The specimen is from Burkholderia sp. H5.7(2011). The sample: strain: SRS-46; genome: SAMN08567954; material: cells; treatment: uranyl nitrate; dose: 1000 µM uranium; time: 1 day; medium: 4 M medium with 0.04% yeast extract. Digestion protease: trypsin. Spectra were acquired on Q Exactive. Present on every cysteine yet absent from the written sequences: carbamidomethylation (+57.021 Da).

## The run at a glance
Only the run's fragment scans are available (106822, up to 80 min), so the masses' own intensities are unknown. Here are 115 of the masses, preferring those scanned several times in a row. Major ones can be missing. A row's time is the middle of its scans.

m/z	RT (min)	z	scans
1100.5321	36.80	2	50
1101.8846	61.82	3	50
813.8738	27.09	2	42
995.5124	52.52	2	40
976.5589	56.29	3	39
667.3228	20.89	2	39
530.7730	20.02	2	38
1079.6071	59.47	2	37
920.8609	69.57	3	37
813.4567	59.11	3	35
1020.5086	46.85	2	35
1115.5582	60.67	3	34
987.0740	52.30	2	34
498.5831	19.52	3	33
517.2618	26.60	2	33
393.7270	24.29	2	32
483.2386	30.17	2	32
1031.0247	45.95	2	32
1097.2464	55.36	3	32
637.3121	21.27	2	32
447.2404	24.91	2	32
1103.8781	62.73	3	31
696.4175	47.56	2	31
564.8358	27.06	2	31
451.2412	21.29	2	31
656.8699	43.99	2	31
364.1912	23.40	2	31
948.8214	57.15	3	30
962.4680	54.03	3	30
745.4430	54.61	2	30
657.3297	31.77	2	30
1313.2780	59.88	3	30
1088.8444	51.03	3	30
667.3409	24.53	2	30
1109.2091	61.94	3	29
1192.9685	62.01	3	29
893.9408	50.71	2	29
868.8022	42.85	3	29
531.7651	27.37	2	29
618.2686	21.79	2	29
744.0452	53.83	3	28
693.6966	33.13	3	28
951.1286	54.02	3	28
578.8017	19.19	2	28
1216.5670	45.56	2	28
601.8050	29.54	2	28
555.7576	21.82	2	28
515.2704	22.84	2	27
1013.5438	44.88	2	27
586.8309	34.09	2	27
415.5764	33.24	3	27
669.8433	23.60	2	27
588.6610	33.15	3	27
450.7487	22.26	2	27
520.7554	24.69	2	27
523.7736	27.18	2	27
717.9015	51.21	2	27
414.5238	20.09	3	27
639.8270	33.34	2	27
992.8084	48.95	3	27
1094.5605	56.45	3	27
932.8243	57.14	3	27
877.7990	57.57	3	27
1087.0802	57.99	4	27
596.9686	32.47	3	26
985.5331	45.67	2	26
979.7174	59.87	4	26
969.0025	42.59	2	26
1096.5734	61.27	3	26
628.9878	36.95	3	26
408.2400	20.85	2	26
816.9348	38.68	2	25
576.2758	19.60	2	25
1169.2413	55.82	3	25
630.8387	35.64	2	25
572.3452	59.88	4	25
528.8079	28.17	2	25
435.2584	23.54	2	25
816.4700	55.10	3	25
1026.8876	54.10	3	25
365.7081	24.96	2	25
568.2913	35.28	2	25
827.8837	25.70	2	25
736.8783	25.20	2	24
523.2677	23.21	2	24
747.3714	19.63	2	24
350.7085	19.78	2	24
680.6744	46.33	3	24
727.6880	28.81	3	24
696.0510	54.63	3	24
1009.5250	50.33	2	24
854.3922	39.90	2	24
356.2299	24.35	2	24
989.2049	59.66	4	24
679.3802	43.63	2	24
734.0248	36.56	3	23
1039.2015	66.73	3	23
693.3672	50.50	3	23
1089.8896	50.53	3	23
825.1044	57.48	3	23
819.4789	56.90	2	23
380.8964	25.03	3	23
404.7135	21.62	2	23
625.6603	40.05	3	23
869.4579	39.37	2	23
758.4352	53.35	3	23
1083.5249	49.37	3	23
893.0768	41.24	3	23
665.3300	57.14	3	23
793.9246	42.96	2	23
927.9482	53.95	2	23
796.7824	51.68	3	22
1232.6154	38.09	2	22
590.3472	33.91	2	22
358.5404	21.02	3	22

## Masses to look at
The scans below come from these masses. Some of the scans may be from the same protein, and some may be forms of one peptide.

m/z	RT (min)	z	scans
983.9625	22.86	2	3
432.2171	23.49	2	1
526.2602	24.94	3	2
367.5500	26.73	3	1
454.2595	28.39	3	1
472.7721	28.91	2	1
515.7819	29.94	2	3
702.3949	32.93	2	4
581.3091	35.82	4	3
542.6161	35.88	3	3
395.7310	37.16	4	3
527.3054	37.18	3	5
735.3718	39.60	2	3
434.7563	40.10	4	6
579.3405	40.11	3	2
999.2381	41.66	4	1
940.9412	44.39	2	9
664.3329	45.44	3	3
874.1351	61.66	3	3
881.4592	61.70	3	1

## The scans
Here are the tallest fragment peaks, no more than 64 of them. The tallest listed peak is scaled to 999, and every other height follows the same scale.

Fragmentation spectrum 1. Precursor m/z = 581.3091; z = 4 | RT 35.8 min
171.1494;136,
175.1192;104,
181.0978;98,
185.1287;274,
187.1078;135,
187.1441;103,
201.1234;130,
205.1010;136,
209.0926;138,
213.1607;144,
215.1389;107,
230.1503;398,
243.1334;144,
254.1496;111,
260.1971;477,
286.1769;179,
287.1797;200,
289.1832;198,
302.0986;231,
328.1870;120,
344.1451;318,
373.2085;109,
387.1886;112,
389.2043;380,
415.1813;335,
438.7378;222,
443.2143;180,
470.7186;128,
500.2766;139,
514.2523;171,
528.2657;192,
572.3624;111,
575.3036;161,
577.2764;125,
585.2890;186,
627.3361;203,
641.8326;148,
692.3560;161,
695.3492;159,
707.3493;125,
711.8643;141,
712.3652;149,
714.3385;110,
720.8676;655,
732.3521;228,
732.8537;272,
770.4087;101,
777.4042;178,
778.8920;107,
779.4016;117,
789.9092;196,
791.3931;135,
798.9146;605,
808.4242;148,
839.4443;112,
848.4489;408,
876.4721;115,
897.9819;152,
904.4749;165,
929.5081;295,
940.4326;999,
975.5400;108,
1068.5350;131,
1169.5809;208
Interpreted peaks: 185.13 (b2) | 187.14 (internal TI-CO) | 201.12 (y2-NH3) | 213.16 (internal IV) | 215.14 (internal TI) | 230.15 (internal TK) | 302.10 (internal ADD) | 328.19 (internal DIV) | 344.15 (internal DDI) | 373.21 (internal GTIT) | 387.19 (a4) | 415.18 (b4) | 443.21 (internal DDIV) | 470.72 (y8^2) | 528.27 (b5) | 577.28 (y5) | 585.29 (y10^2) | 627.34 (b6) | 641.83 (y11^2) | 692.36 (y12^2) | 711.86 (y13-H2O^2) | 712.37 (y13-H2O^2 isotope) | 714.34 (y6) | 720.87 (y13^2) | 770.41 (y14^2) | 789.91 (y15-H2O^2) | 798.91 (y15^2) | 839.44 (y16-H2O^2) | 848.45 (y16^2) | 897.98 (y17^2) | 940.43 (y8) | 1068.54 (y9) | 1169.58 (y10)
Candidate peptides:
1. LADDIVVGVGTITKPEHCAQAK 99%
From: 2-dehydro-3-deoxy-phosphogluconate aldolase (eda, A0A102PNW3, Burkholderia ubonensis)

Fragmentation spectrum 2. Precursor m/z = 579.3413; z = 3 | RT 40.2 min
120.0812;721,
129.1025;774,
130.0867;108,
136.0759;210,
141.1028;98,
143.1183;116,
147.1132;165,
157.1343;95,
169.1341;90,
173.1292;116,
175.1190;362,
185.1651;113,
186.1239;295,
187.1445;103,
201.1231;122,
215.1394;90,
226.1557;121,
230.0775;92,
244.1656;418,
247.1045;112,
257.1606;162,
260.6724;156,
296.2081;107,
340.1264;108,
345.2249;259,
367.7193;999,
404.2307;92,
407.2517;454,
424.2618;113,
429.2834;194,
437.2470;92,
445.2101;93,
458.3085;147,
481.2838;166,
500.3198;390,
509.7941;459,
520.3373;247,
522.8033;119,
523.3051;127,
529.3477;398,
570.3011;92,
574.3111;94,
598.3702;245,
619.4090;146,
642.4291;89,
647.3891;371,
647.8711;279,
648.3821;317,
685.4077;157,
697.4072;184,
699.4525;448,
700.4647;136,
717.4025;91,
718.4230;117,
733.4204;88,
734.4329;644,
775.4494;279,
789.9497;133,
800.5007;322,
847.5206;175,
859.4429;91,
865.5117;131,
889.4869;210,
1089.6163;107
Interpreted peaks: 120.08 (immonium F) | 129.10 (y1-H2O) | 130.09 (y1-NH3) | 147.11 (y1) | 186.12 (internal GK) | 226.16 (y2-H2O) | 244.17 (y2) | 257.16 (internal AGK) | 260.67 (b4^2) | 367.72 (b6^2) | 404.23 (internal FAGK) | 407.25 (b3) | 424.26 (b7^2) | 429.28 (y4) | 481.28 (b8^2) | 500.32 (y5) | 509.79 (b9^2) | 520.34 (b4) | 619.41 (b5) | 647.39 (y6) | 717.40 (b6-NH3) | 718.42 (y7) | 734.43 (b6) | 775.45 (y8) | 847.52 (b7) | 889.49 (y9) | 1089.62 (b10)
Candidate peptides:
1. RLHLVDLNGAFAGKPK 99%
From: 1-(5-phosphoribosyl)-5-[(5-phosphoribosylamino)methylideneamino] imidazole-4-carboxamide isomerase (hisA, A0A2S8IPK6, Burkholderia cepacia)

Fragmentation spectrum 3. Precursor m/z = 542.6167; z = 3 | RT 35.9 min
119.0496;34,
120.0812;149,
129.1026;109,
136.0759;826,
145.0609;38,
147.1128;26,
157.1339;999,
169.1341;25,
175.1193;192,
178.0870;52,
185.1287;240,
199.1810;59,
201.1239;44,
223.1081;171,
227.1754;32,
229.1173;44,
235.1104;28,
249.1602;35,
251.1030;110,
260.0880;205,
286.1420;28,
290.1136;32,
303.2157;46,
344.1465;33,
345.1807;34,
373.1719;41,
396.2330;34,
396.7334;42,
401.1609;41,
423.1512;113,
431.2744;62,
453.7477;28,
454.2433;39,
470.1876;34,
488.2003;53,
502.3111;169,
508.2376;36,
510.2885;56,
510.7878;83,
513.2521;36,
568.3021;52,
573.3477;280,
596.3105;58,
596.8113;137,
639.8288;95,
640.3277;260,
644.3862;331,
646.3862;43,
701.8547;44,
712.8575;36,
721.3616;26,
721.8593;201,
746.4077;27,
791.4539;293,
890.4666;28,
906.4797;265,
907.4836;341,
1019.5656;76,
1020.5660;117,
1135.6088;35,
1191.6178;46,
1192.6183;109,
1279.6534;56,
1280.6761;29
Interpreted peaks: 120.08 (immonium F) | 136.08 (immonium Y) | 145.06 (internal SG) | 157.13 (a2) | 175.12 (y1) | 185.13 (b2) | 201.12 (internal DL-CO) | 223.11 (internal YS-CO) | 229.12 (internal DL) | 251.10 (internal YS) | 260.09 (internal SGD) | 286.14 (internal GDL) | 303.22 (y2) | 344.15 (internal DLD) | 373.17 (internal SGDL) | 396.23 (y7^2) | 423.15 (internal YSGD) | 431.27 (y3) | 453.75 (y8^2) | 502.31 (y4) | 510.29 (y9^2) | 573.35 (y5) | 596.31 (y11^2) | 639.83 (y12^2) | 644.39 (y6) | 721.36 (y13^2) | 791.45 (y7) | 906.48 (y8) | 1019.57 (y9) | 1191.62 (y11)
Candidate peptides:
1. AIYSGDLDFAAAQKR 99%
From: 1-(5-phosphoribosyl)-5-[(5-phosphoribosylamino)methylideneamino] imidazole-4-carboxamide isomerase (hisA, A0A2S8IPK6, Burkholderia cepacia)

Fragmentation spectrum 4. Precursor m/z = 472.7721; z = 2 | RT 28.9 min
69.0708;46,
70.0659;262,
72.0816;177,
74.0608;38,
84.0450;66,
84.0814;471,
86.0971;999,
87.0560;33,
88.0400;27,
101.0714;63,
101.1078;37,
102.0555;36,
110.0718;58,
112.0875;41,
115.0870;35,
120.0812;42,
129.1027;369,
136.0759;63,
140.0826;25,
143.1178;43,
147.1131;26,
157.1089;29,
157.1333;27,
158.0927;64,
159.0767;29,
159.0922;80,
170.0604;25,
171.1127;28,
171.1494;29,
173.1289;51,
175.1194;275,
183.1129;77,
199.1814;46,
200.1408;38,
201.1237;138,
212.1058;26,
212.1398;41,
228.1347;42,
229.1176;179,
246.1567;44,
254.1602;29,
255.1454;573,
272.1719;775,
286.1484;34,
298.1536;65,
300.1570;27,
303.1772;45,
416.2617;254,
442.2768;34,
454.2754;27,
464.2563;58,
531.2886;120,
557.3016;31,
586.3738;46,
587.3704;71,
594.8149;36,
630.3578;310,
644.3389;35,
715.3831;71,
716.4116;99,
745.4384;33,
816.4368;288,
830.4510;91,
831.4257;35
Interpreted peaks: 72.08 (immonium V) | 84.08 (immonium K-NH3) | 86.10 (immonium L/I) | 88.04 (immonium D) | 101.11 (a1) | 112.09 (immonium R-NH3) | 157.11 (y1-H2O) | 158.09 (y1-NH3) | 159.09 (immonium W) | 175.12 (y1) | 246.16 (y2) | 286.15 (y3-NH3) | 298.15 (b2-NH3) | 303.18 (y3) | 416.26 (y4) | 464.26 (parent-NH3^2) | 531.29 (y5) | 630.36 (y6) | 816.44 (y7)
Candidate peptides:
1. KWVDLGAR 99%
From: 1-(5-phosphoribosyl)-5-[(5-phosphoribosylamino)methylideneamino] imidazole-4-carboxamide isomerase (hisA, A0A2S8IPK6, Burkholderia cepacia)

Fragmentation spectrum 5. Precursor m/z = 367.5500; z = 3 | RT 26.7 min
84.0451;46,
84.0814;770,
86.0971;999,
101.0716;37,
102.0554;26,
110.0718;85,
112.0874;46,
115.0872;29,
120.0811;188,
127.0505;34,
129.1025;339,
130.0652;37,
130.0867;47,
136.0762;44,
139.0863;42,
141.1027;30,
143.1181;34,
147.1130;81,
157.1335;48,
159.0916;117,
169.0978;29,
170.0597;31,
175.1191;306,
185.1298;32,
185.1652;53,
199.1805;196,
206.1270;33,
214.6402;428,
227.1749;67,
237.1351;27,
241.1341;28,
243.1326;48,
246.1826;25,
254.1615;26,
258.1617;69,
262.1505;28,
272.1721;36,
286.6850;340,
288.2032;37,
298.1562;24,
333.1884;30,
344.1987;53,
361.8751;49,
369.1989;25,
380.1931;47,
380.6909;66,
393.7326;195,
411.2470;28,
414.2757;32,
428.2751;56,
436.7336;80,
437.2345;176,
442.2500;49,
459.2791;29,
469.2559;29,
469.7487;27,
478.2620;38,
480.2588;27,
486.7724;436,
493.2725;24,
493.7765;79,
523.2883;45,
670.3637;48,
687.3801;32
Interpreted peaks: 84.08 (immonium K-NH3) | 86.10 (immonium L/I) | 112.09 (immonium R-NH3) | 159.09 (immonium W) | 175.12 (y1) | 286.69 (y5^2) | 298.16 (b2-NH3) | 344.20 (y6^2) | 361.88 (parent-NH3^3) | 393.73 (y7^2) | 442.25 (y4-NH3) | 459.28 (y4) | 478.26 (y8-NH3^2) | 486.77 (y8^2) | 670.36 (y6-NH3)
Candidate peptides:
1. KWVDLGARR 99%
From: 1-(5-phosphoribosyl)-5-[(5-phosphoribosylamino)methylideneamino] imidazole-4-carboxamide isomerase (hisA, A0A2S8IPK6, Burkholderia cepacia)

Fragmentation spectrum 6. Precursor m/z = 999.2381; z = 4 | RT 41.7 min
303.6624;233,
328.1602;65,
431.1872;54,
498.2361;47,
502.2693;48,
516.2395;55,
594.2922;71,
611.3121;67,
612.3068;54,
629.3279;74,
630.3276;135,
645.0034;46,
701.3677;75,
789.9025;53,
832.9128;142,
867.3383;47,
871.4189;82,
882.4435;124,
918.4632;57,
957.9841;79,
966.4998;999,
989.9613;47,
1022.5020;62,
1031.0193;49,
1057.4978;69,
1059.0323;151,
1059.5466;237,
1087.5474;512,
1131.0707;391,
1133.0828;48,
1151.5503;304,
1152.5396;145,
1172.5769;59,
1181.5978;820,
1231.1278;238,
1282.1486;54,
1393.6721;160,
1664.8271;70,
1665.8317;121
Interpreted peaks: -
Candidate peptides: no peptide assigned

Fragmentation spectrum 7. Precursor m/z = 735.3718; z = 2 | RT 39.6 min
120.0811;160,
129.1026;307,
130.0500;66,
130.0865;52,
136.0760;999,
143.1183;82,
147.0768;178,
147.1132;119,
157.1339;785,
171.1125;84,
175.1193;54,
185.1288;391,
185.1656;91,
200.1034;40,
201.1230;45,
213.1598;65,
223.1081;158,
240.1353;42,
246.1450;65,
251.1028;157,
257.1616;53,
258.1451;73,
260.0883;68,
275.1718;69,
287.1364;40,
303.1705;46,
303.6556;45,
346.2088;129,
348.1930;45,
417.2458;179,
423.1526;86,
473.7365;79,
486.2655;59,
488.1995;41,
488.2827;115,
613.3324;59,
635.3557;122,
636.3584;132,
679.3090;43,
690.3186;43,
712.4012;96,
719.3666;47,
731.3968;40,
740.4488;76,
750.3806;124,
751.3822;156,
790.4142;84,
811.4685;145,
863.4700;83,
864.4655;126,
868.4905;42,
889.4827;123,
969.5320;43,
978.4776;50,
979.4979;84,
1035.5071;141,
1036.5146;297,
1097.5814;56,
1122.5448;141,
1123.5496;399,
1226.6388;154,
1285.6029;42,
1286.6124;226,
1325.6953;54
Relative to scan 3, the neutral mass is about 156.10 Da lighter. Shared peaks include scan 3's b2. Moved by the same mass: that scan's y2 to 147.11 (y1 here), y3 to 275.17 (y2 here), y4 to 346.21 (y3 here), y5 to 417.25 (y4 here), y6 to 488.28 (y5 here).
Interpreted peaks: 120.08 (immonium F) | 129.10 (y1-H2O) | 130.09 (y1-NH3) | 136.08 (immonium Y) | 147.11 (y1) | 157.13 (a2) | 185.13 (b2) | 200.10 (internal AQ) | 223.11 (internal YS-CO) | 251.10 (internal YS) | 257.16 (y2-H2O) | 258.15 (y2-NH3) | 260.09 (internal SGD) | 275.17 (y2) | 346.21 (y3) | 348.19 (b3) | 417.25 (y4) | 423.15 (internal YSGD) | 488.28 (y5) | 635.36 (y6) | 750.38 (y7) | 863.47 (y8) | 1035.51 (y10) | 1122.54 (y11) | 1285.60 (y12)
Candidate peptides:
1. AIYSGDLDFAAAQK 99%
From: 1-(5-phosphoribosyl)-5-[(5-phosphoribosylamino)methylideneamino] imidazole-4-carboxamide isomerase (hisA, A0A2S8IPK6, Burkholderia cepacia)

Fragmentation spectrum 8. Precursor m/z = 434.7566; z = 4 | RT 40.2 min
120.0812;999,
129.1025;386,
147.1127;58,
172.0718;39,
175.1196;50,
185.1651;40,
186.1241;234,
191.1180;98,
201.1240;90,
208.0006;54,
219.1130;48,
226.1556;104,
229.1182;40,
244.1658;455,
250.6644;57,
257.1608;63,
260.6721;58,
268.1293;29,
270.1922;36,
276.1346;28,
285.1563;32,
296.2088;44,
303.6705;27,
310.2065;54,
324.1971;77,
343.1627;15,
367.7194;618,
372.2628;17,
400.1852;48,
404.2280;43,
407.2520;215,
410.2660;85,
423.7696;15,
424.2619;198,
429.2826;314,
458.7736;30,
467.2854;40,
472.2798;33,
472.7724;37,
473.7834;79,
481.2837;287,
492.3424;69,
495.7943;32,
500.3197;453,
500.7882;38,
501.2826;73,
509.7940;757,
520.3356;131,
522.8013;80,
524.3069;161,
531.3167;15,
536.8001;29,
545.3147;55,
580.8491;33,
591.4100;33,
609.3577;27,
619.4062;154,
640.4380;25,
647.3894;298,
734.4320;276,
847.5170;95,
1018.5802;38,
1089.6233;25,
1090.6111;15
Same neutral mass as scan 2, at another charge and at about the same time. The peaks in common include scan 2's b8^2, b9^2, b10, y1, y2, y4, y5 and y6.
Interpreted peaks: 120.08 (immonium F) | 129.10 (y1-H2O) | 147.11 (y1) | 172.07 (internal NG) | 186.12 (internal GK) | 191.12 (internal AF-CO) | 201.12 (internal DL-CO) | 219.11 (internal AF) | 226.16 (y2-H2O) | 229.12 (internal DL) | 244.17 (y2) | 250.66 (y5^2) | 257.16 (internal AGK) | 260.67 (b4^2) | 270.19 (b2) | 276.13 (internal GAF) | 285.16 (internal LNG) | 310.21 (b5^2) | 324.20 (y6^2) | 343.16 (internal DLN) | 367.72 (b6^2) | 372.26 (y3) | 400.19 (internal DLNG) | 404.23 (internal FAGK) | 407.25 (b3) | 424.26 (b7^2) | 429.28 (y4) | 472.28 (b8-H2O^2) | 472.77 (b8-NH3^2) | 481.28 (b8^2) | 492.34 (a4) | 500.32 (y5) | 500.79 (b9-H2O^2) | 501.28 (b9-NH3^2) | 509.79 (b9^2) | 520.34 (b4) | 536.80 (b10-NH3^2) | 545.31 (b10^2) | 591.41 (a5) | 619.41 (b5) | 647.39 (y6) | 734.43 (b6) | 847.52 (b7) | 1018.58 (b9) | 1089.62 (b10)
Candidate peptides:
1. RLHLVDLNGAFAGKPK 99%
From: 1-(5-phosphoribosyl)-5-[(5-phosphoribosylamino)methylideneamino] imidazole-4-carboxamide isomerase (hisA, A0A2S8IPK6, Burkholderia cepacia)

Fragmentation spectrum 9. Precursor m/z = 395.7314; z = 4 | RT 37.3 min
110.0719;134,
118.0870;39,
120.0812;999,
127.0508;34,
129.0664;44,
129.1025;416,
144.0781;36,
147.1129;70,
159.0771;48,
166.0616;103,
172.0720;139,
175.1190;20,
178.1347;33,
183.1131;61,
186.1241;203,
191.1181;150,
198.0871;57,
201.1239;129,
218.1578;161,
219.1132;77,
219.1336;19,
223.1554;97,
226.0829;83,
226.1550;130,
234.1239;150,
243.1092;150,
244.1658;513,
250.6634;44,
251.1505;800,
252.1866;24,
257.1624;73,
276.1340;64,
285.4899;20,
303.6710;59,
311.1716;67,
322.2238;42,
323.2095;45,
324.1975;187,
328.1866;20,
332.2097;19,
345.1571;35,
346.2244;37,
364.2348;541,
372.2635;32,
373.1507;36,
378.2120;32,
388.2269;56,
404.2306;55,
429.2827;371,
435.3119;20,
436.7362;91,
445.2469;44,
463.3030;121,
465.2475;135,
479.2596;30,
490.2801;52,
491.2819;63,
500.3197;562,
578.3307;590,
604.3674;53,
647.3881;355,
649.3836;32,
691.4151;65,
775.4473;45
Against scan 8, this peptide measures about 156.10 Da lighter. Recurring here: scan 8's y1, y2, y3, y4, y5, y5^2, y6 and y6^2. Moved by the same mass: scan 8's b3 to 251.15 (b2 here), b4 to 364.23 (b3 here), b5 to 463.30 (b4 here), b6 to 578.33 (b5 here), b7 to 691.42 (b6 here).
Interpreted peaks: 110.07 (immonium H) | 120.08 (immonium F) | 129.07 (internal GA) | 129.10 (y1-H2O) | 144.08 (internal NG-CO) | 147.11 (y1) | 172.07 (internal NG) | 186.12 (internal GK) | 191.12 (internal AF-CO) | 219.11 (internal AF) | 223.16 (a2) | 226.16 (y2-H2O) | 243.11 (internal NGA) | 244.17 (y2) | 250.66 (y5^2) | 251.15 (b2) | 257.16 (internal AGK) | 276.13 (internal GAF) | 324.20 (y6^2) | 328.19 (internal LVD) | 346.22 (b3-H2O) | 364.23 (b3) | 372.26 (y3) | 388.23 (y8^2) | 404.23 (internal FAGK) | 429.28 (y4) | 436.74 (y9-NH3^2) | 445.25 (y9^2) | 463.30 (b4) | 465.25 (internal HLVD) | 500.32 (y5) | 578.33 (b5) | 647.39 (y6) | 691.42 (b6) | 775.45 (y8)
Candidate peptides:
1. LHLVDLNGAFAGKPK 99%
From: 1-(5-phosphoribosyl)-5-[(5-phosphoribosylamino)methylideneamino] imidazole-4-carboxamide isomerase (hisA, A0A2S8IPK6, Burkholderia cepacia)

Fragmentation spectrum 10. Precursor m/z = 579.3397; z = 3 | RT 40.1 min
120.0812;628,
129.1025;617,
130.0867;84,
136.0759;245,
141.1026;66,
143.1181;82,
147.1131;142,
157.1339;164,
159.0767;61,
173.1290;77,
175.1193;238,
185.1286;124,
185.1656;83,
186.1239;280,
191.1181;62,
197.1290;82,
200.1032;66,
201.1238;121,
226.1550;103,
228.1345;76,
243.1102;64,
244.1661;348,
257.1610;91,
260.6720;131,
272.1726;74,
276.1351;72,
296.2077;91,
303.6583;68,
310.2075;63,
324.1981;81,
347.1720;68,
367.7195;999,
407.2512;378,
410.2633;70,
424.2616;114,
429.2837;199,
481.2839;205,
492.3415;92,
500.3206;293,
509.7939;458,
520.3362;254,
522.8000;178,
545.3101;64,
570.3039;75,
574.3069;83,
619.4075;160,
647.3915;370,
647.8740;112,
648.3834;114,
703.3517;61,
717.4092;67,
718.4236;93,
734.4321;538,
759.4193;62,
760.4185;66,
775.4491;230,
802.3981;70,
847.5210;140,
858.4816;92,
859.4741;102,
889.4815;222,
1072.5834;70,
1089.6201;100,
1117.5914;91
The same neutral mass as scan 8, in a different charge state and at about the same time. Recurring here: scan 8's b10, b10^2, y1, y2, y4, y5, y6 and y6^2.
Interpreted peaks: 120.08 (immonium F) | 129.10 (y1-H2O) | 130.09 (y1-NH3) | 147.11 (y1) | 186.12 (internal GK) | 226.16 (y2-H2O) | 228.13 (internal LN) | 243.11 (internal NGA) | 244.17 (y2) | 257.16 (internal AGK) | 260.67 (b4^2) | 276.14 (internal GAF) | 310.21 (b5^2) | 324.20 (y6^2) | 347.17 (internal GAFA) | 367.72 (b6^2) | 407.25 (b3) | 424.26 (b7^2) | 429.28 (y4) | 481.28 (b8^2) | 492.34 (a4) | 500.32 (y5) | 509.79 (b9^2) | 520.34 (b4) | 545.31 (b10^2) | 619.41 (b5) | 647.39 (y6) | 717.41 (b6-NH3) | 718.42 (y7) | 734.43 (b6) | 775.45 (y8) | 847.52 (b7) | 1072.58 (b10-NH3) | 1089.62 (b10)
Candidate peptides:
1. RLHLVDLNGAFAGKPK 99%
From: 1-(5-phosphoribosyl)-5-[(5-phosphoribosylamino)methylideneamino] imidazole-4-carboxamide isomerase (hisA, A0A2S8IPK6, Burkholderia cepacia)

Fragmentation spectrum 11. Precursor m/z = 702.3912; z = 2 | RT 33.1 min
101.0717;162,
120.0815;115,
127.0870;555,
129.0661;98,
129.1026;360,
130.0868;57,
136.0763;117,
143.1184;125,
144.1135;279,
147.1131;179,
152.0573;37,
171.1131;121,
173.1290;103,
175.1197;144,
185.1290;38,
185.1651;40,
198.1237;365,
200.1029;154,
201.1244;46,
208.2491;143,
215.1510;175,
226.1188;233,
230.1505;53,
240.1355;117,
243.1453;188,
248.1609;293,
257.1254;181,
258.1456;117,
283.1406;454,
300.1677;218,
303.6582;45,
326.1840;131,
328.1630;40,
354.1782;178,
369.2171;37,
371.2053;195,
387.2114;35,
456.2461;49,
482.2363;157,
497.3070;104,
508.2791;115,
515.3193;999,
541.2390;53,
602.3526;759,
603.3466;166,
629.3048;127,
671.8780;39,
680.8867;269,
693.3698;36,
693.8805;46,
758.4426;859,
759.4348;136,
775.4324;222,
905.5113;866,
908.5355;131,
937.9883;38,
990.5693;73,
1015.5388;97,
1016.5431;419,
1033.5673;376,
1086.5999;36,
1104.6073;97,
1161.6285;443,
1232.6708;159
Interpreted peaks: 101.07 (immonium Q) | 120.08 (immonium F) | 129.07 (internal AG) | 129.10 (y1-H2O) | 130.09 (y1-NH3) | 143.12 (internal GL-CO) | 144.11 (a1) | 147.11 (y1) | 171.11 (internal GL) | 200.10 (internal AQ) | 215.15 (a2) | 226.12 (b2-NH3) | 230.15 (y2-H2O) | 243.15 (b2) | 248.16 (y2) | 257.13 (internal GAQ) | 283.14 (b3-NH3) | 300.17 (b3) | 328.16 (internal AGAQ) | 354.18 (b4-NH3) | 369.22 (internal PGLT) | 371.21 (b4) | 482.24 (b5-NH3) | 497.31 (y5-H2O) | 508.28 (y10-H2O^2) | 515.32 (y5) | 602.35 (y6) | 629.30 (b6-NH3) | 693.88 (parent-NH3^2) | 758.44 (y8) | 905.51 (y9) | 1016.54 (y10-NH3) | 1033.57 (y10) | 1086.60 (y11-H2O) | 1104.61 (y11) | 1161.63 (y12) | 1232.67 (y13)
Candidate peptides:
1. K[+43.0058]AGAQFGVSPGLTK 90%
From: 2-dehydro-3-deoxy-phosphogluconate aldolase (eda, A0A102PNW3, Burkholderia ubonensis)

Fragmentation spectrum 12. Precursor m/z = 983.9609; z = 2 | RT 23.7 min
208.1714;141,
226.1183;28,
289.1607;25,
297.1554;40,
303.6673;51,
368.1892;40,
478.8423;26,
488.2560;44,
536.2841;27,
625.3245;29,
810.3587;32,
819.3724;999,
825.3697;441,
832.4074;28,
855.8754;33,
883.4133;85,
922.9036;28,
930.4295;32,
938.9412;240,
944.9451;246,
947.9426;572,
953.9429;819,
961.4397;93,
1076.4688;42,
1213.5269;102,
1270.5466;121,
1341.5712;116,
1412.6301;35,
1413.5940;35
Interpreted peaks: -
Candidate peptides: not identified

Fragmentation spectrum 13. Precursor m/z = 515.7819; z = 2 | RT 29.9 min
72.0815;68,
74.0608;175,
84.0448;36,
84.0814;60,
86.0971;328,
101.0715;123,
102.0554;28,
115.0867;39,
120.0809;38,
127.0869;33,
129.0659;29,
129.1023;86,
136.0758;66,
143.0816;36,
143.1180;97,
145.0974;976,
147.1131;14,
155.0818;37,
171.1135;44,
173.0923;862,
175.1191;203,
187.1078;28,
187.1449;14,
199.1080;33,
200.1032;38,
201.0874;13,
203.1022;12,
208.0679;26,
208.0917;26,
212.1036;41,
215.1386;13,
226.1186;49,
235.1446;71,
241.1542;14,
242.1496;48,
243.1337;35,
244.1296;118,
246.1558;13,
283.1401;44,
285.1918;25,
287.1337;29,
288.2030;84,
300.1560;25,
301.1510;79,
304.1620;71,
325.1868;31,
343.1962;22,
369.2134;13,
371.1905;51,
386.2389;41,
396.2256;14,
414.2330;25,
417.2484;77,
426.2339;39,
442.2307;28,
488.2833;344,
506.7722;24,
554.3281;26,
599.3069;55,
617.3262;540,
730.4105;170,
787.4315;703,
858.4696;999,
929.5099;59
Interpreted peaks: 74.06 (a1) | 84.04 (immonium E-H2O) | 86.10 (immonium L/I) | 101.07 (internal AG-CO) | 102.06 (immonium E) | 115.09 (internal AA-CO) | 129.07 (internal AG) | 143.08 (internal AA) | 143.12 (internal GL-CO) | 145.10 (a2) | 155.08 (b2-H2O) | 171.11 (internal GL) | 173.09 (b2) | 175.12 (y1) | 200.10 (internal AAG) | 201.09 (internal EA) | 215.14 (internal LE-CO) | 226.12 (b3-H2O) | 242.15 (internal AGL) | 243.13 (internal LE) | 244.13 (b3) | 283.14 (b4-H2O) | 287.13 (y2-NH3) | 300.16 (internal GLE) | 301.15 (b4) | 304.16 (y2) | 371.19 (internal AGLE) | 386.24 (a5) | 396.23 (b5-H2O) | 414.23 (b5) | 417.25 (y3) | 488.28 (y4) | 506.77 (parent-H2O^2) | 617.33 (y5) | 730.41 (y6) | 787.43 (y7) | 858.47 (y8) | 929.51 (y9)
Candidate peptides:
1. TAAGLEAIER 99%
From: 2-dehydro-3-deoxy-phosphogluconate aldolase (eda, A0A102PNW3, Burkholderia ubonensis)

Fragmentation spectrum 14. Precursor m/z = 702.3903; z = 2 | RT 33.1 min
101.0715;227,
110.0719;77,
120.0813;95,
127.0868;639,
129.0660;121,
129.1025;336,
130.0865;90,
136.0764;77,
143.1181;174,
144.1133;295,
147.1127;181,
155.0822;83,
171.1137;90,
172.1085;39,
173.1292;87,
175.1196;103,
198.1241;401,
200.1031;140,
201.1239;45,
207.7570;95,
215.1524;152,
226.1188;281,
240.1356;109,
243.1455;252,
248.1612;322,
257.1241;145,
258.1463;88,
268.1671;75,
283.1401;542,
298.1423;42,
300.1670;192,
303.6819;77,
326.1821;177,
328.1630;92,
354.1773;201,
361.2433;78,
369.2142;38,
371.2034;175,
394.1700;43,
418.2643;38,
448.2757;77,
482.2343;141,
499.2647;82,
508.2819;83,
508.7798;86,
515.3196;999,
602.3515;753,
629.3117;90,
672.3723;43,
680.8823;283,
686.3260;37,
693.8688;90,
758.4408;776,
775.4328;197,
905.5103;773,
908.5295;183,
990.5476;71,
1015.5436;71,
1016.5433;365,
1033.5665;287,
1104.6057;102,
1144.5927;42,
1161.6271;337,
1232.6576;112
The same precursor as scan 11 and at about the same time. Recurring here: that scan's y5, y6, y8, y9, y10, y11, y12 and y13.
Interpreted peaks: 101.07 (immonium Q) | 120.08 (immonium F) | 127.09 (internal PG-CO) | 129.07 (internal AG) | 129.10 (y1-H2O) | 130.09 (y1-NH3) | 143.12 (internal GL-CO) | 144.11 (a1) | 147.11 (y1) | 155.08 (internal PG) | 171.11 (internal GL) | 172.11 (internal AQ-CO) | 200.10 (internal AQ) | 215.15 (a2) | 226.12 (b2-NH3) | 243.15 (b2) | 248.16 (y2) | 257.12 (internal GAQ) | 268.17 (internal PGL) | 283.14 (b3-NH3) | 300.17 (b3) | 328.16 (internal AGAQ) | 354.18 (b4-NH3) | 361.24 (y3) | 369.21 (internal PGLT) | 371.20 (b4) | 418.26 (y4) | 482.23 (b5-NH3) | 499.26 (b5) | 508.28 (y10-H2O^2) | 508.78 (y10-NH3^2) | 515.32 (y5) | 602.35 (y6) | 686.33 (b7-NH3) | 693.87 (parent-NH3^2) | 758.44 (y8) | 905.51 (y9) | 1016.54 (y10-NH3) | 1033.57 (y10) | 1104.61 (y11) | 1144.59 (y12-NH3) | 1161.63 (y12) | 1232.66 (y13)
Candidate peptides:
1. K[+43.0058]AGAQFGVSPGLTK 85%
2. anything else 15%
From: 2-dehydro-3-deoxy-phosphogluconate aldolase (eda, A0A102PNW3, Burkholderia ubonensis)

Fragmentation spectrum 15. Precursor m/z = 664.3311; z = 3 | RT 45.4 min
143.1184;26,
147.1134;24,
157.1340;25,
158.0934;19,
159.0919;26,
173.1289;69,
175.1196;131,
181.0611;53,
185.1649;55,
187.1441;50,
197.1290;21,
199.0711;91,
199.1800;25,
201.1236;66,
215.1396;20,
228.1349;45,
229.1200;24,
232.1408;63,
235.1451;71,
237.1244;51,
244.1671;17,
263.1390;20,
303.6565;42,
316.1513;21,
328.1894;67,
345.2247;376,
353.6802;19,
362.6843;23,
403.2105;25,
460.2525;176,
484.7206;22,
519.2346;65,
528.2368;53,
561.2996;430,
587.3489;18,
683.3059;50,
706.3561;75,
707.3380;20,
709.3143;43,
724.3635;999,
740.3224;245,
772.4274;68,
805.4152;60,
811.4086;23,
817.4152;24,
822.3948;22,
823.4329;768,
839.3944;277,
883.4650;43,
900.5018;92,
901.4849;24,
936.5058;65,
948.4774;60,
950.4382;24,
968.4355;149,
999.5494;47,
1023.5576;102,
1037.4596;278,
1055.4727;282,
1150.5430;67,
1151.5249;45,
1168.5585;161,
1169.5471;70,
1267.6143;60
Interpreted peaks: 158.09 (y1-NH3) | 173.13 (internal SI-CO) | 175.12 (y1) | 201.12 (internal SI) | 229.12 (internal VE) | 232.14 (y2) | 235.15 (internal VY-CO) | 263.14 (internal VY) | 316.15 (internal VES) | 345.22 (y3) | 353.68 (y6-H2O^2) | 362.68 (y6^2) | 403.21 (y7-H2O^2) | 460.25 (y4) | 484.72 (b8^2) | 519.23 (b9-H2O^2) | 528.24 (b9^2) | 561.30 (y5) | 683.31 (b5) | 706.36 (y6-H2O) | 707.34 (y6-NH3) | 724.36 (y6) | 740.32 (b6) | 805.42 (y7-H2O) | 823.43 (y7) | 839.39 (b7) | 936.51 (y8) | 950.44 (b8-H2O) | 968.44 (b8) | 1023.56 (y9) | 1037.46 (b9-H2O) | 1055.47 (b9) | 1150.54 (b10-H2O) | 1151.52 (b10-NH3) | 1168.56 (b10) | 1267.61 (b11)
Candidate peptides:
1. KFEDYGVESIVYTDIGR 99%
From: 1-(5-phosphoribosyl)-5-[(5-phosphoribosylamino)methylideneamino] imidazole-4-carboxamide isomerase (hisA, A0A2S8IPK6, Burkholderia cepacia)

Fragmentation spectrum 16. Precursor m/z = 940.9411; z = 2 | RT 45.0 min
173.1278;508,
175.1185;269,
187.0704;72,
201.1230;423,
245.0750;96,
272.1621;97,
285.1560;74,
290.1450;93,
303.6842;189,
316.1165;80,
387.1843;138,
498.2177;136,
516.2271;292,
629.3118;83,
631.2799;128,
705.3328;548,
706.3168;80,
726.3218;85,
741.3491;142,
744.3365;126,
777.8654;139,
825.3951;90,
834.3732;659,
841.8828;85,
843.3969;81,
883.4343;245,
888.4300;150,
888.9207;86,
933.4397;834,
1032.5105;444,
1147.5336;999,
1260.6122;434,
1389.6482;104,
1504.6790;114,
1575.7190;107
Interpreted peaks: -
Candidate peptides: no peptide assigned

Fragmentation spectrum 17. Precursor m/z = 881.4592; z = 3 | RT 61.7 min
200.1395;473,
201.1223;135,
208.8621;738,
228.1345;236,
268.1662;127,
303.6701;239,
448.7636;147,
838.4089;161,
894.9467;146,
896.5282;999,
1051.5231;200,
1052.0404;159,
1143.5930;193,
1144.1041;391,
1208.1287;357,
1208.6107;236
Interpreted peaks: 200.14 (a2) | 228.13 (b2) | 448.76 (y9^2) | 838.41 (y16^2) | 894.95 (y17^2) | 896.53 (y9) | 1051.52 (y20^2) | 1143.59 (y22^2) | 1144.10 (y22^2 isotope) | 1208.13 (y23^2)
Candidate peptides:
1. NLEAIEAILDEVGDEIPVQLGGGIR, carrying a sodium ion in place of a proton (+21.982 Da) at an undetermined site 40%
2. anything else 60%
From: 1-(5-phosphoribosyl)-5-[(5-phosphoribosylamino)methylideneamino] imidazole-4-carboxamide isomerase (hisA, A0A2S8IPK6, Burkholderia cepacia), if the peptide is right

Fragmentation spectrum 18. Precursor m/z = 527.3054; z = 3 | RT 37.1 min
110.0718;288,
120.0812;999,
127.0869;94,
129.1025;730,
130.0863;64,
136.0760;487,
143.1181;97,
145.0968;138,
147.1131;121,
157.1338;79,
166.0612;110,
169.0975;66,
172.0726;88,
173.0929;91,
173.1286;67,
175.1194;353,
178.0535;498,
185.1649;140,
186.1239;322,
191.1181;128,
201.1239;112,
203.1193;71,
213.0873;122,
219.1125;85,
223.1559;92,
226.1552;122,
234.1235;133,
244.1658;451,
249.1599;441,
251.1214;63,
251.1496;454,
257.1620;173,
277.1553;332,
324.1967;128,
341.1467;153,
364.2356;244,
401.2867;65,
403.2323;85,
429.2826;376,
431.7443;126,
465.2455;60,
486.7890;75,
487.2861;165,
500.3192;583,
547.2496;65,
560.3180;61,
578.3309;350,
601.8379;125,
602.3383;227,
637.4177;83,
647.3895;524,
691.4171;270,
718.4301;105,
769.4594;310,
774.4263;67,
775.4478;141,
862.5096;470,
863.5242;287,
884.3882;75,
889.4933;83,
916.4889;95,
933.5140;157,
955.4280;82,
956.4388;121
The same neutral mass as scan 9, at another charge and at about the same time. Shared peaks include that scan's b6, y1, y2, y4, y5, y6, y6^2 and y8.
Interpreted peaks: 110.07 (immonium H) | 120.08 (immonium F) | 129.10 (y1-H2O) | 130.09 (y1-NH3) | 147.11 (y1) | 172.07 (internal NG) | 186.12 (internal GK) | 191.12 (internal AF-CO) | 219.11 (internal AF) | 223.16 (a2) | 226.16 (y2-H2O) | 244.17 (y2) | 251.15 (b2) | 257.16 (internal AGK) | 324.20 (y6^2) | 364.24 (b3) | 403.23 (b7^2) | 429.28 (y4) | 431.74 (b8^2) | 465.25 (internal HLVD) | 500.32 (y5) | 560.32 (b5-H2O) | 578.33 (b5) | 647.39 (y6) | 691.42 (b6) | 718.43 (y7) | 775.45 (y8) | 889.49 (y9) | 916.49 (b9-NH3) | 933.51 (b9)
Candidate peptides:
1. LHLVDLNGAFAGKPK 99%
From: 1-(5-phosphoribosyl)-5-[(5-phosphoribosylamino)methylideneamino] imidazole-4-carboxamide isomerase (hisA, A0A2S8IPK6, Burkholderia cepacia)

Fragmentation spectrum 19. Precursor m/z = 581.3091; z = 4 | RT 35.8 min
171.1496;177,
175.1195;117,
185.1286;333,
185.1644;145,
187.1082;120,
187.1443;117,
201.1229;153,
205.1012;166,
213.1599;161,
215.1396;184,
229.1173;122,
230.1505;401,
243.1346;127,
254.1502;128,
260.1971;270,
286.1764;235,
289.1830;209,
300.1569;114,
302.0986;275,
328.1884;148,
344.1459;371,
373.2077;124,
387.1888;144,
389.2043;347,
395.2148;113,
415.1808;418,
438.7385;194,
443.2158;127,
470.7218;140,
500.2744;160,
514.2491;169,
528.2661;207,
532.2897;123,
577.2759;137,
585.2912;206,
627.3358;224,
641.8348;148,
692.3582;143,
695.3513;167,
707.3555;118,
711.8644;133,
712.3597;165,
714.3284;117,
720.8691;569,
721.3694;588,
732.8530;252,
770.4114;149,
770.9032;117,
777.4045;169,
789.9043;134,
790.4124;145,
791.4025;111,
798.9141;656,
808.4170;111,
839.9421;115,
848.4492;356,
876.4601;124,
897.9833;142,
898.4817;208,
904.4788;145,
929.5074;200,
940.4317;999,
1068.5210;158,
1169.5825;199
Same precursor as scan 1 and at about the same time. Recurring here: that scan's y10^2, y11^2, y12^2, y13^2, y14^2, y15^2, y16^2 and y17^2.
Interpreted peaks: 185.13 (b2) | 185.16 (internal IV-CO) | 187.14 (internal TI-CO) | 201.12 (y2-NH3) | 213.16 (internal IV) | 215.14 (internal TI) | 229.12 (internal DI) | 230.15 (internal TK) | 300.16 (b3) | 302.10 (internal ADD) | 328.19 (internal DIV) | 344.15 (internal DDI) | 373.21 (internal GTIT) | 387.19 (a4) | 415.18 (b4) | 443.22 (internal DDIV) | 470.72 (y8^2) | 500.27 (a5) | 528.27 (b5) | 577.28 (y5) | 585.29 (y10^2) | 627.34 (b6) | 641.83 (y11^2) | 692.36 (y12^2) | 711.86 (y13-H2O^2) | 712.36 (y13-NH3^2) | 714.33 (y6) | 720.87 (y13^2) | 721.37 (y13^2 isotope) | 770.41 (y14^2) | 789.90 (y15-H2O^2) | 790.41 (y15-H2O^2 isotope) | 798.91 (y15^2) | 839.94 (y16-NH3^2) | 848.45 (y16^2) | 897.98 (y17^2) | 898.48 (y17^2 isotope) | 940.43 (y8) | 1068.52 (y9) | 1169.58 (y10)
Candidate peptides:
1. LADDIVVGVGTITKPEHCAQAK 99%
From: 2-dehydro-3-deoxy-phosphogluconate aldolase (eda, A0A102PNW3, Burkholderia ubonensis)

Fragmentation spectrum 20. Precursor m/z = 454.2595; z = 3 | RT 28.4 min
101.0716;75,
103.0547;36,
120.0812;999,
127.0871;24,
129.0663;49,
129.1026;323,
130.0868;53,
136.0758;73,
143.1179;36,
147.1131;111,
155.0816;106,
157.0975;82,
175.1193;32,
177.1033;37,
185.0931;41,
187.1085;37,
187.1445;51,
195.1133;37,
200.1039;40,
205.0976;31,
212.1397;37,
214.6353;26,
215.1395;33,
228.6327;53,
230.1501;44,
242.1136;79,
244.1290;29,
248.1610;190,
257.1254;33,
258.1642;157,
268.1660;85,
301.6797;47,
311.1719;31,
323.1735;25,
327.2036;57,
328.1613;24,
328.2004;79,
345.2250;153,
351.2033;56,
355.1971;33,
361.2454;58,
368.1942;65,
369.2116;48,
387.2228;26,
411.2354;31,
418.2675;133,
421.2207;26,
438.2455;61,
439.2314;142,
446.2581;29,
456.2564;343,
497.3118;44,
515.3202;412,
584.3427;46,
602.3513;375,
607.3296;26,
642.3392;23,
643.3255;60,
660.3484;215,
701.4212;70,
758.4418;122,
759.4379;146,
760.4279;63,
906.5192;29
Relative to scan 14, the neutral mass is about 43.01 Da lighter. The peaks in common include that scan's y1, y2, y3, y4, y5, y6 and y8. Shifted by that mass: scan 14's b4 to 328.20, b5 to 456.26.
Interpreted peaks: 101.07 (immonium Q) | 120.08 (immonium F) | 127.09 (internal PG-CO) | 129.07 (internal AG) | 129.10 (y1-H2O) | 130.09 (y1-NH3) | 147.11 (y1) | 155.08 (internal PG) | 157.10 (internal GV) | 177.10 (internal FG-CO) | 185.09 (internal SP) | 187.11 (internal VS) | 187.14 (internal LT-CO) | 200.10 (internal AQ) | 205.10 (internal FG) | 215.14 (internal LT) | 228.63 (b5^2) | 230.15 (y2-H2O) | 242.11 (internal SPG) | 244.13 (internal GVS) | 248.16 (y2) | 257.13 (internal GAQ) | 258.16 (y5^2) | 268.17 (internal PGL) | 301.68 (y6^2) | 311.17 (b4-NH3) | 328.16 (internal AGAQ) | 328.20 (b4) | 355.20 (internal SPGL) | 361.25 (y3) | 369.21 (internal PGLT) | 418.27 (y4) | 438.25 (b5-H2O) | 439.23 (b5-NH3) | 456.26 (b5) | 497.31 (y5-H2O) | 515.32 (y5) | 584.34 (y6-H2O) | 602.35 (y6) | 642.34 (b7-H2O) | 643.33 (b7-NH3) | 660.35 (b7) | 701.42 (y7) | 758.44 (y8)
Candidate peptides:
1. KAGAQFGVSPGLTK 99%
From: 2-dehydro-3-deoxy-phosphogluconate aldolase (eda, A0A102PNW3, Burkholderia ubonensis)

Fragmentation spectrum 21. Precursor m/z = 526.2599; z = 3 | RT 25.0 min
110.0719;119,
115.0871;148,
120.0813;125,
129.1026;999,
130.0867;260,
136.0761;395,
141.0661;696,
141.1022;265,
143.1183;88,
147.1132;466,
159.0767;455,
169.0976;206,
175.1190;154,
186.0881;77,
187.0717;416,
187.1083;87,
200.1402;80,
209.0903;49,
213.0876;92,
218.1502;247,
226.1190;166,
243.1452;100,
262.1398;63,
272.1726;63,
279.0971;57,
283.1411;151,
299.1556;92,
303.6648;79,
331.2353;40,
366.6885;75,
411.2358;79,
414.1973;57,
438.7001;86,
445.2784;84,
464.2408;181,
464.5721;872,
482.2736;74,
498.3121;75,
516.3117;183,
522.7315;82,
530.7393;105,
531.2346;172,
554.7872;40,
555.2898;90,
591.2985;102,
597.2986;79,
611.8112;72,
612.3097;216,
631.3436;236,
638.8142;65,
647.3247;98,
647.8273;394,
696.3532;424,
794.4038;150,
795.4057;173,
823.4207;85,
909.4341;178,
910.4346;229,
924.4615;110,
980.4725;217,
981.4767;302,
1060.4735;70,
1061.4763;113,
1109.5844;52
Interpreted peaks: -
Candidate peptides: no peptide assigned

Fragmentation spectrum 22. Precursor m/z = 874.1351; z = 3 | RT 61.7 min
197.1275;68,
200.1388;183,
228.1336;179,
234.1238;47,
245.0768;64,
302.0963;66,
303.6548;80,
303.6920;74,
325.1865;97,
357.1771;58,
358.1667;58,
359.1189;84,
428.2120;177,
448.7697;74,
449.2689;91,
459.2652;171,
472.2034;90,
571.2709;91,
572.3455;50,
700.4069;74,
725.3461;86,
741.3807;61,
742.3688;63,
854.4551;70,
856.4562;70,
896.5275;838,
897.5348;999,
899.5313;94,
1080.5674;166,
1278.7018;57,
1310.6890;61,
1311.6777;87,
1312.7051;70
Interpreted peaks: 197.13 (internal PV) | 200.14 (a2) | 228.13 (b2) | 245.08 (internal DE) | 302.10 (internal GDE) | 325.19 (internal PVQ) | 357.18 (b3) | 428.21 (b4) | 448.77 (y9^2) | 459.27 (y5) | 572.35 (y6) | 700.41 (y7) | 741.38 (b7) | 854.46 (b8) | 896.53 (y9) | 1310.69 (b12)
Candidate peptides:
1. NLEAIEAILDEVGDEIPVQLGGGIR 90%
From: 1-(5-phosphoribosyl)-5-[(5-phosphoribosylamino)methylideneamino] imidazole-4-carboxamide isomerase (hisA, A0A2S8IPK6, Burkholderia cepacia)

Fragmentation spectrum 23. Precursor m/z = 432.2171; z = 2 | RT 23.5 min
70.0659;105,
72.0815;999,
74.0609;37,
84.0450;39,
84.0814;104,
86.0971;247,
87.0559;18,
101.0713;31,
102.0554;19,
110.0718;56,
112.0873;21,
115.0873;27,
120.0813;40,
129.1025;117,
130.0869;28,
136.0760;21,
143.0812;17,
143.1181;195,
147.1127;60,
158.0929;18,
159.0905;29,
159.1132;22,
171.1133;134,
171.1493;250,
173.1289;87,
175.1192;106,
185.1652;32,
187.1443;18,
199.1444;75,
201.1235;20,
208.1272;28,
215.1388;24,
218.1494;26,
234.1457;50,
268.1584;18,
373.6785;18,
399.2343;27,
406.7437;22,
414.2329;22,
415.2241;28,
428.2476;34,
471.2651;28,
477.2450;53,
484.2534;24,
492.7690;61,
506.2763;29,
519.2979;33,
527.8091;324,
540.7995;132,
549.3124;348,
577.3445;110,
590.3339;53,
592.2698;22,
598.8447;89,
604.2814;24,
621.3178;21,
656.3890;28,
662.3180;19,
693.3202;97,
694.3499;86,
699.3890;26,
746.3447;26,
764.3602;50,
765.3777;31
Interpreted peaks: 72.08 (immonium V) | 74.06 (immonium T) | 84.08 (immonium K-NH3) | 129.10 (y1-H2O) | 130.09 (y1-NH3) | 143.12 (a2) | 147.11 (y1) | 159.09 (immonium W) | 171.11 (b2) | 234.15 (y2) | 373.68 (y7-H2O^2) | 477.25 (y4) | 592.27 (y5) | 693.32 (y6) | 746.34 (y7-H2O) | 764.36 (y7)
Candidate peptides:
1. VATDGWSK 99%
From: 1-(5-phosphoribosyl)-5-[(5-phosphoribosylamino)methylideneamino] imidazole-4-carboxamide isomerase (hisA, A0A2S8IPK6, Burkholderia cepacia)

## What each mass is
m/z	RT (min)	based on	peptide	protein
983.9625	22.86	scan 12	no label	-
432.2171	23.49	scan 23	VATDGWSK	hisA
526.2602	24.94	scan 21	no label	-
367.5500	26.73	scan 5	KWVDLGARR	hisA
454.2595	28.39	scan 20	KAGAQFGVSPGLTK	eda
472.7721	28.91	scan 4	KWVDLGAR	hisA
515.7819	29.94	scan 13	TAAGLEAIER	eda
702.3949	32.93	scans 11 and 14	K[+43.0058]AGAQFGVSPGLTK	eda
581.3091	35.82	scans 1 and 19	LADDIVVGVGTITKPEHCAQAK	eda
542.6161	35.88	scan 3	AIYSGDLDFAAAQKR	hisA
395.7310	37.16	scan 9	LHLVDLNGAFAGKPK	hisA
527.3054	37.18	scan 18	LHLVDLNGAFAGKPK	hisA
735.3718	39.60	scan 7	AIYSGDLDFAAAQK	hisA
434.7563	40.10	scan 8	RLHLVDLNGAFAGKPK	hisA
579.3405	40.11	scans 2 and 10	RLHLVDLNGAFAGKPK	hisA
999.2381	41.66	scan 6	no label	-
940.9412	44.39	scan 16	no label	-
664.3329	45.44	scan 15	KFEDYGVESIVYTDIGR	hisA
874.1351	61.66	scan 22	NLEAIEAILDEVGDEIPVQLGGGIR	hisA
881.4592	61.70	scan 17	NLEAIEAILDEVGDEIPVQLGGGIR plus a sodium ion in place of a proton (+21.982 Da), site not determined (only a guess)	hisA, if the peptide is right

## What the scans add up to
- Scans 1, 11, 13, 14, 19 and 20: 3 peptides of 2-dehydro-3-deoxy-phosphogluconate aldolase (eda, A0A102PNW3, Burkholderia ubonensis). These scans cover residues 46-55 and 59-94 of its 208 residues.
- Scans 2, 3, 4, 5, 7, 8, 9, 10, 15, 18, 22 and 23: 9 peptides of 1-(5-phosphoribosyl)-5-[(5-phosphoribosylamino)methylideneamino] imidazole-4-carboxamide isomerase (hisA, A0A2S8IPK6, Burkholderia cepacia). These scans cover residues 38-86, 137-144, 156-172 and 226-240 of its 251 residues. Scan 17 may belong here too.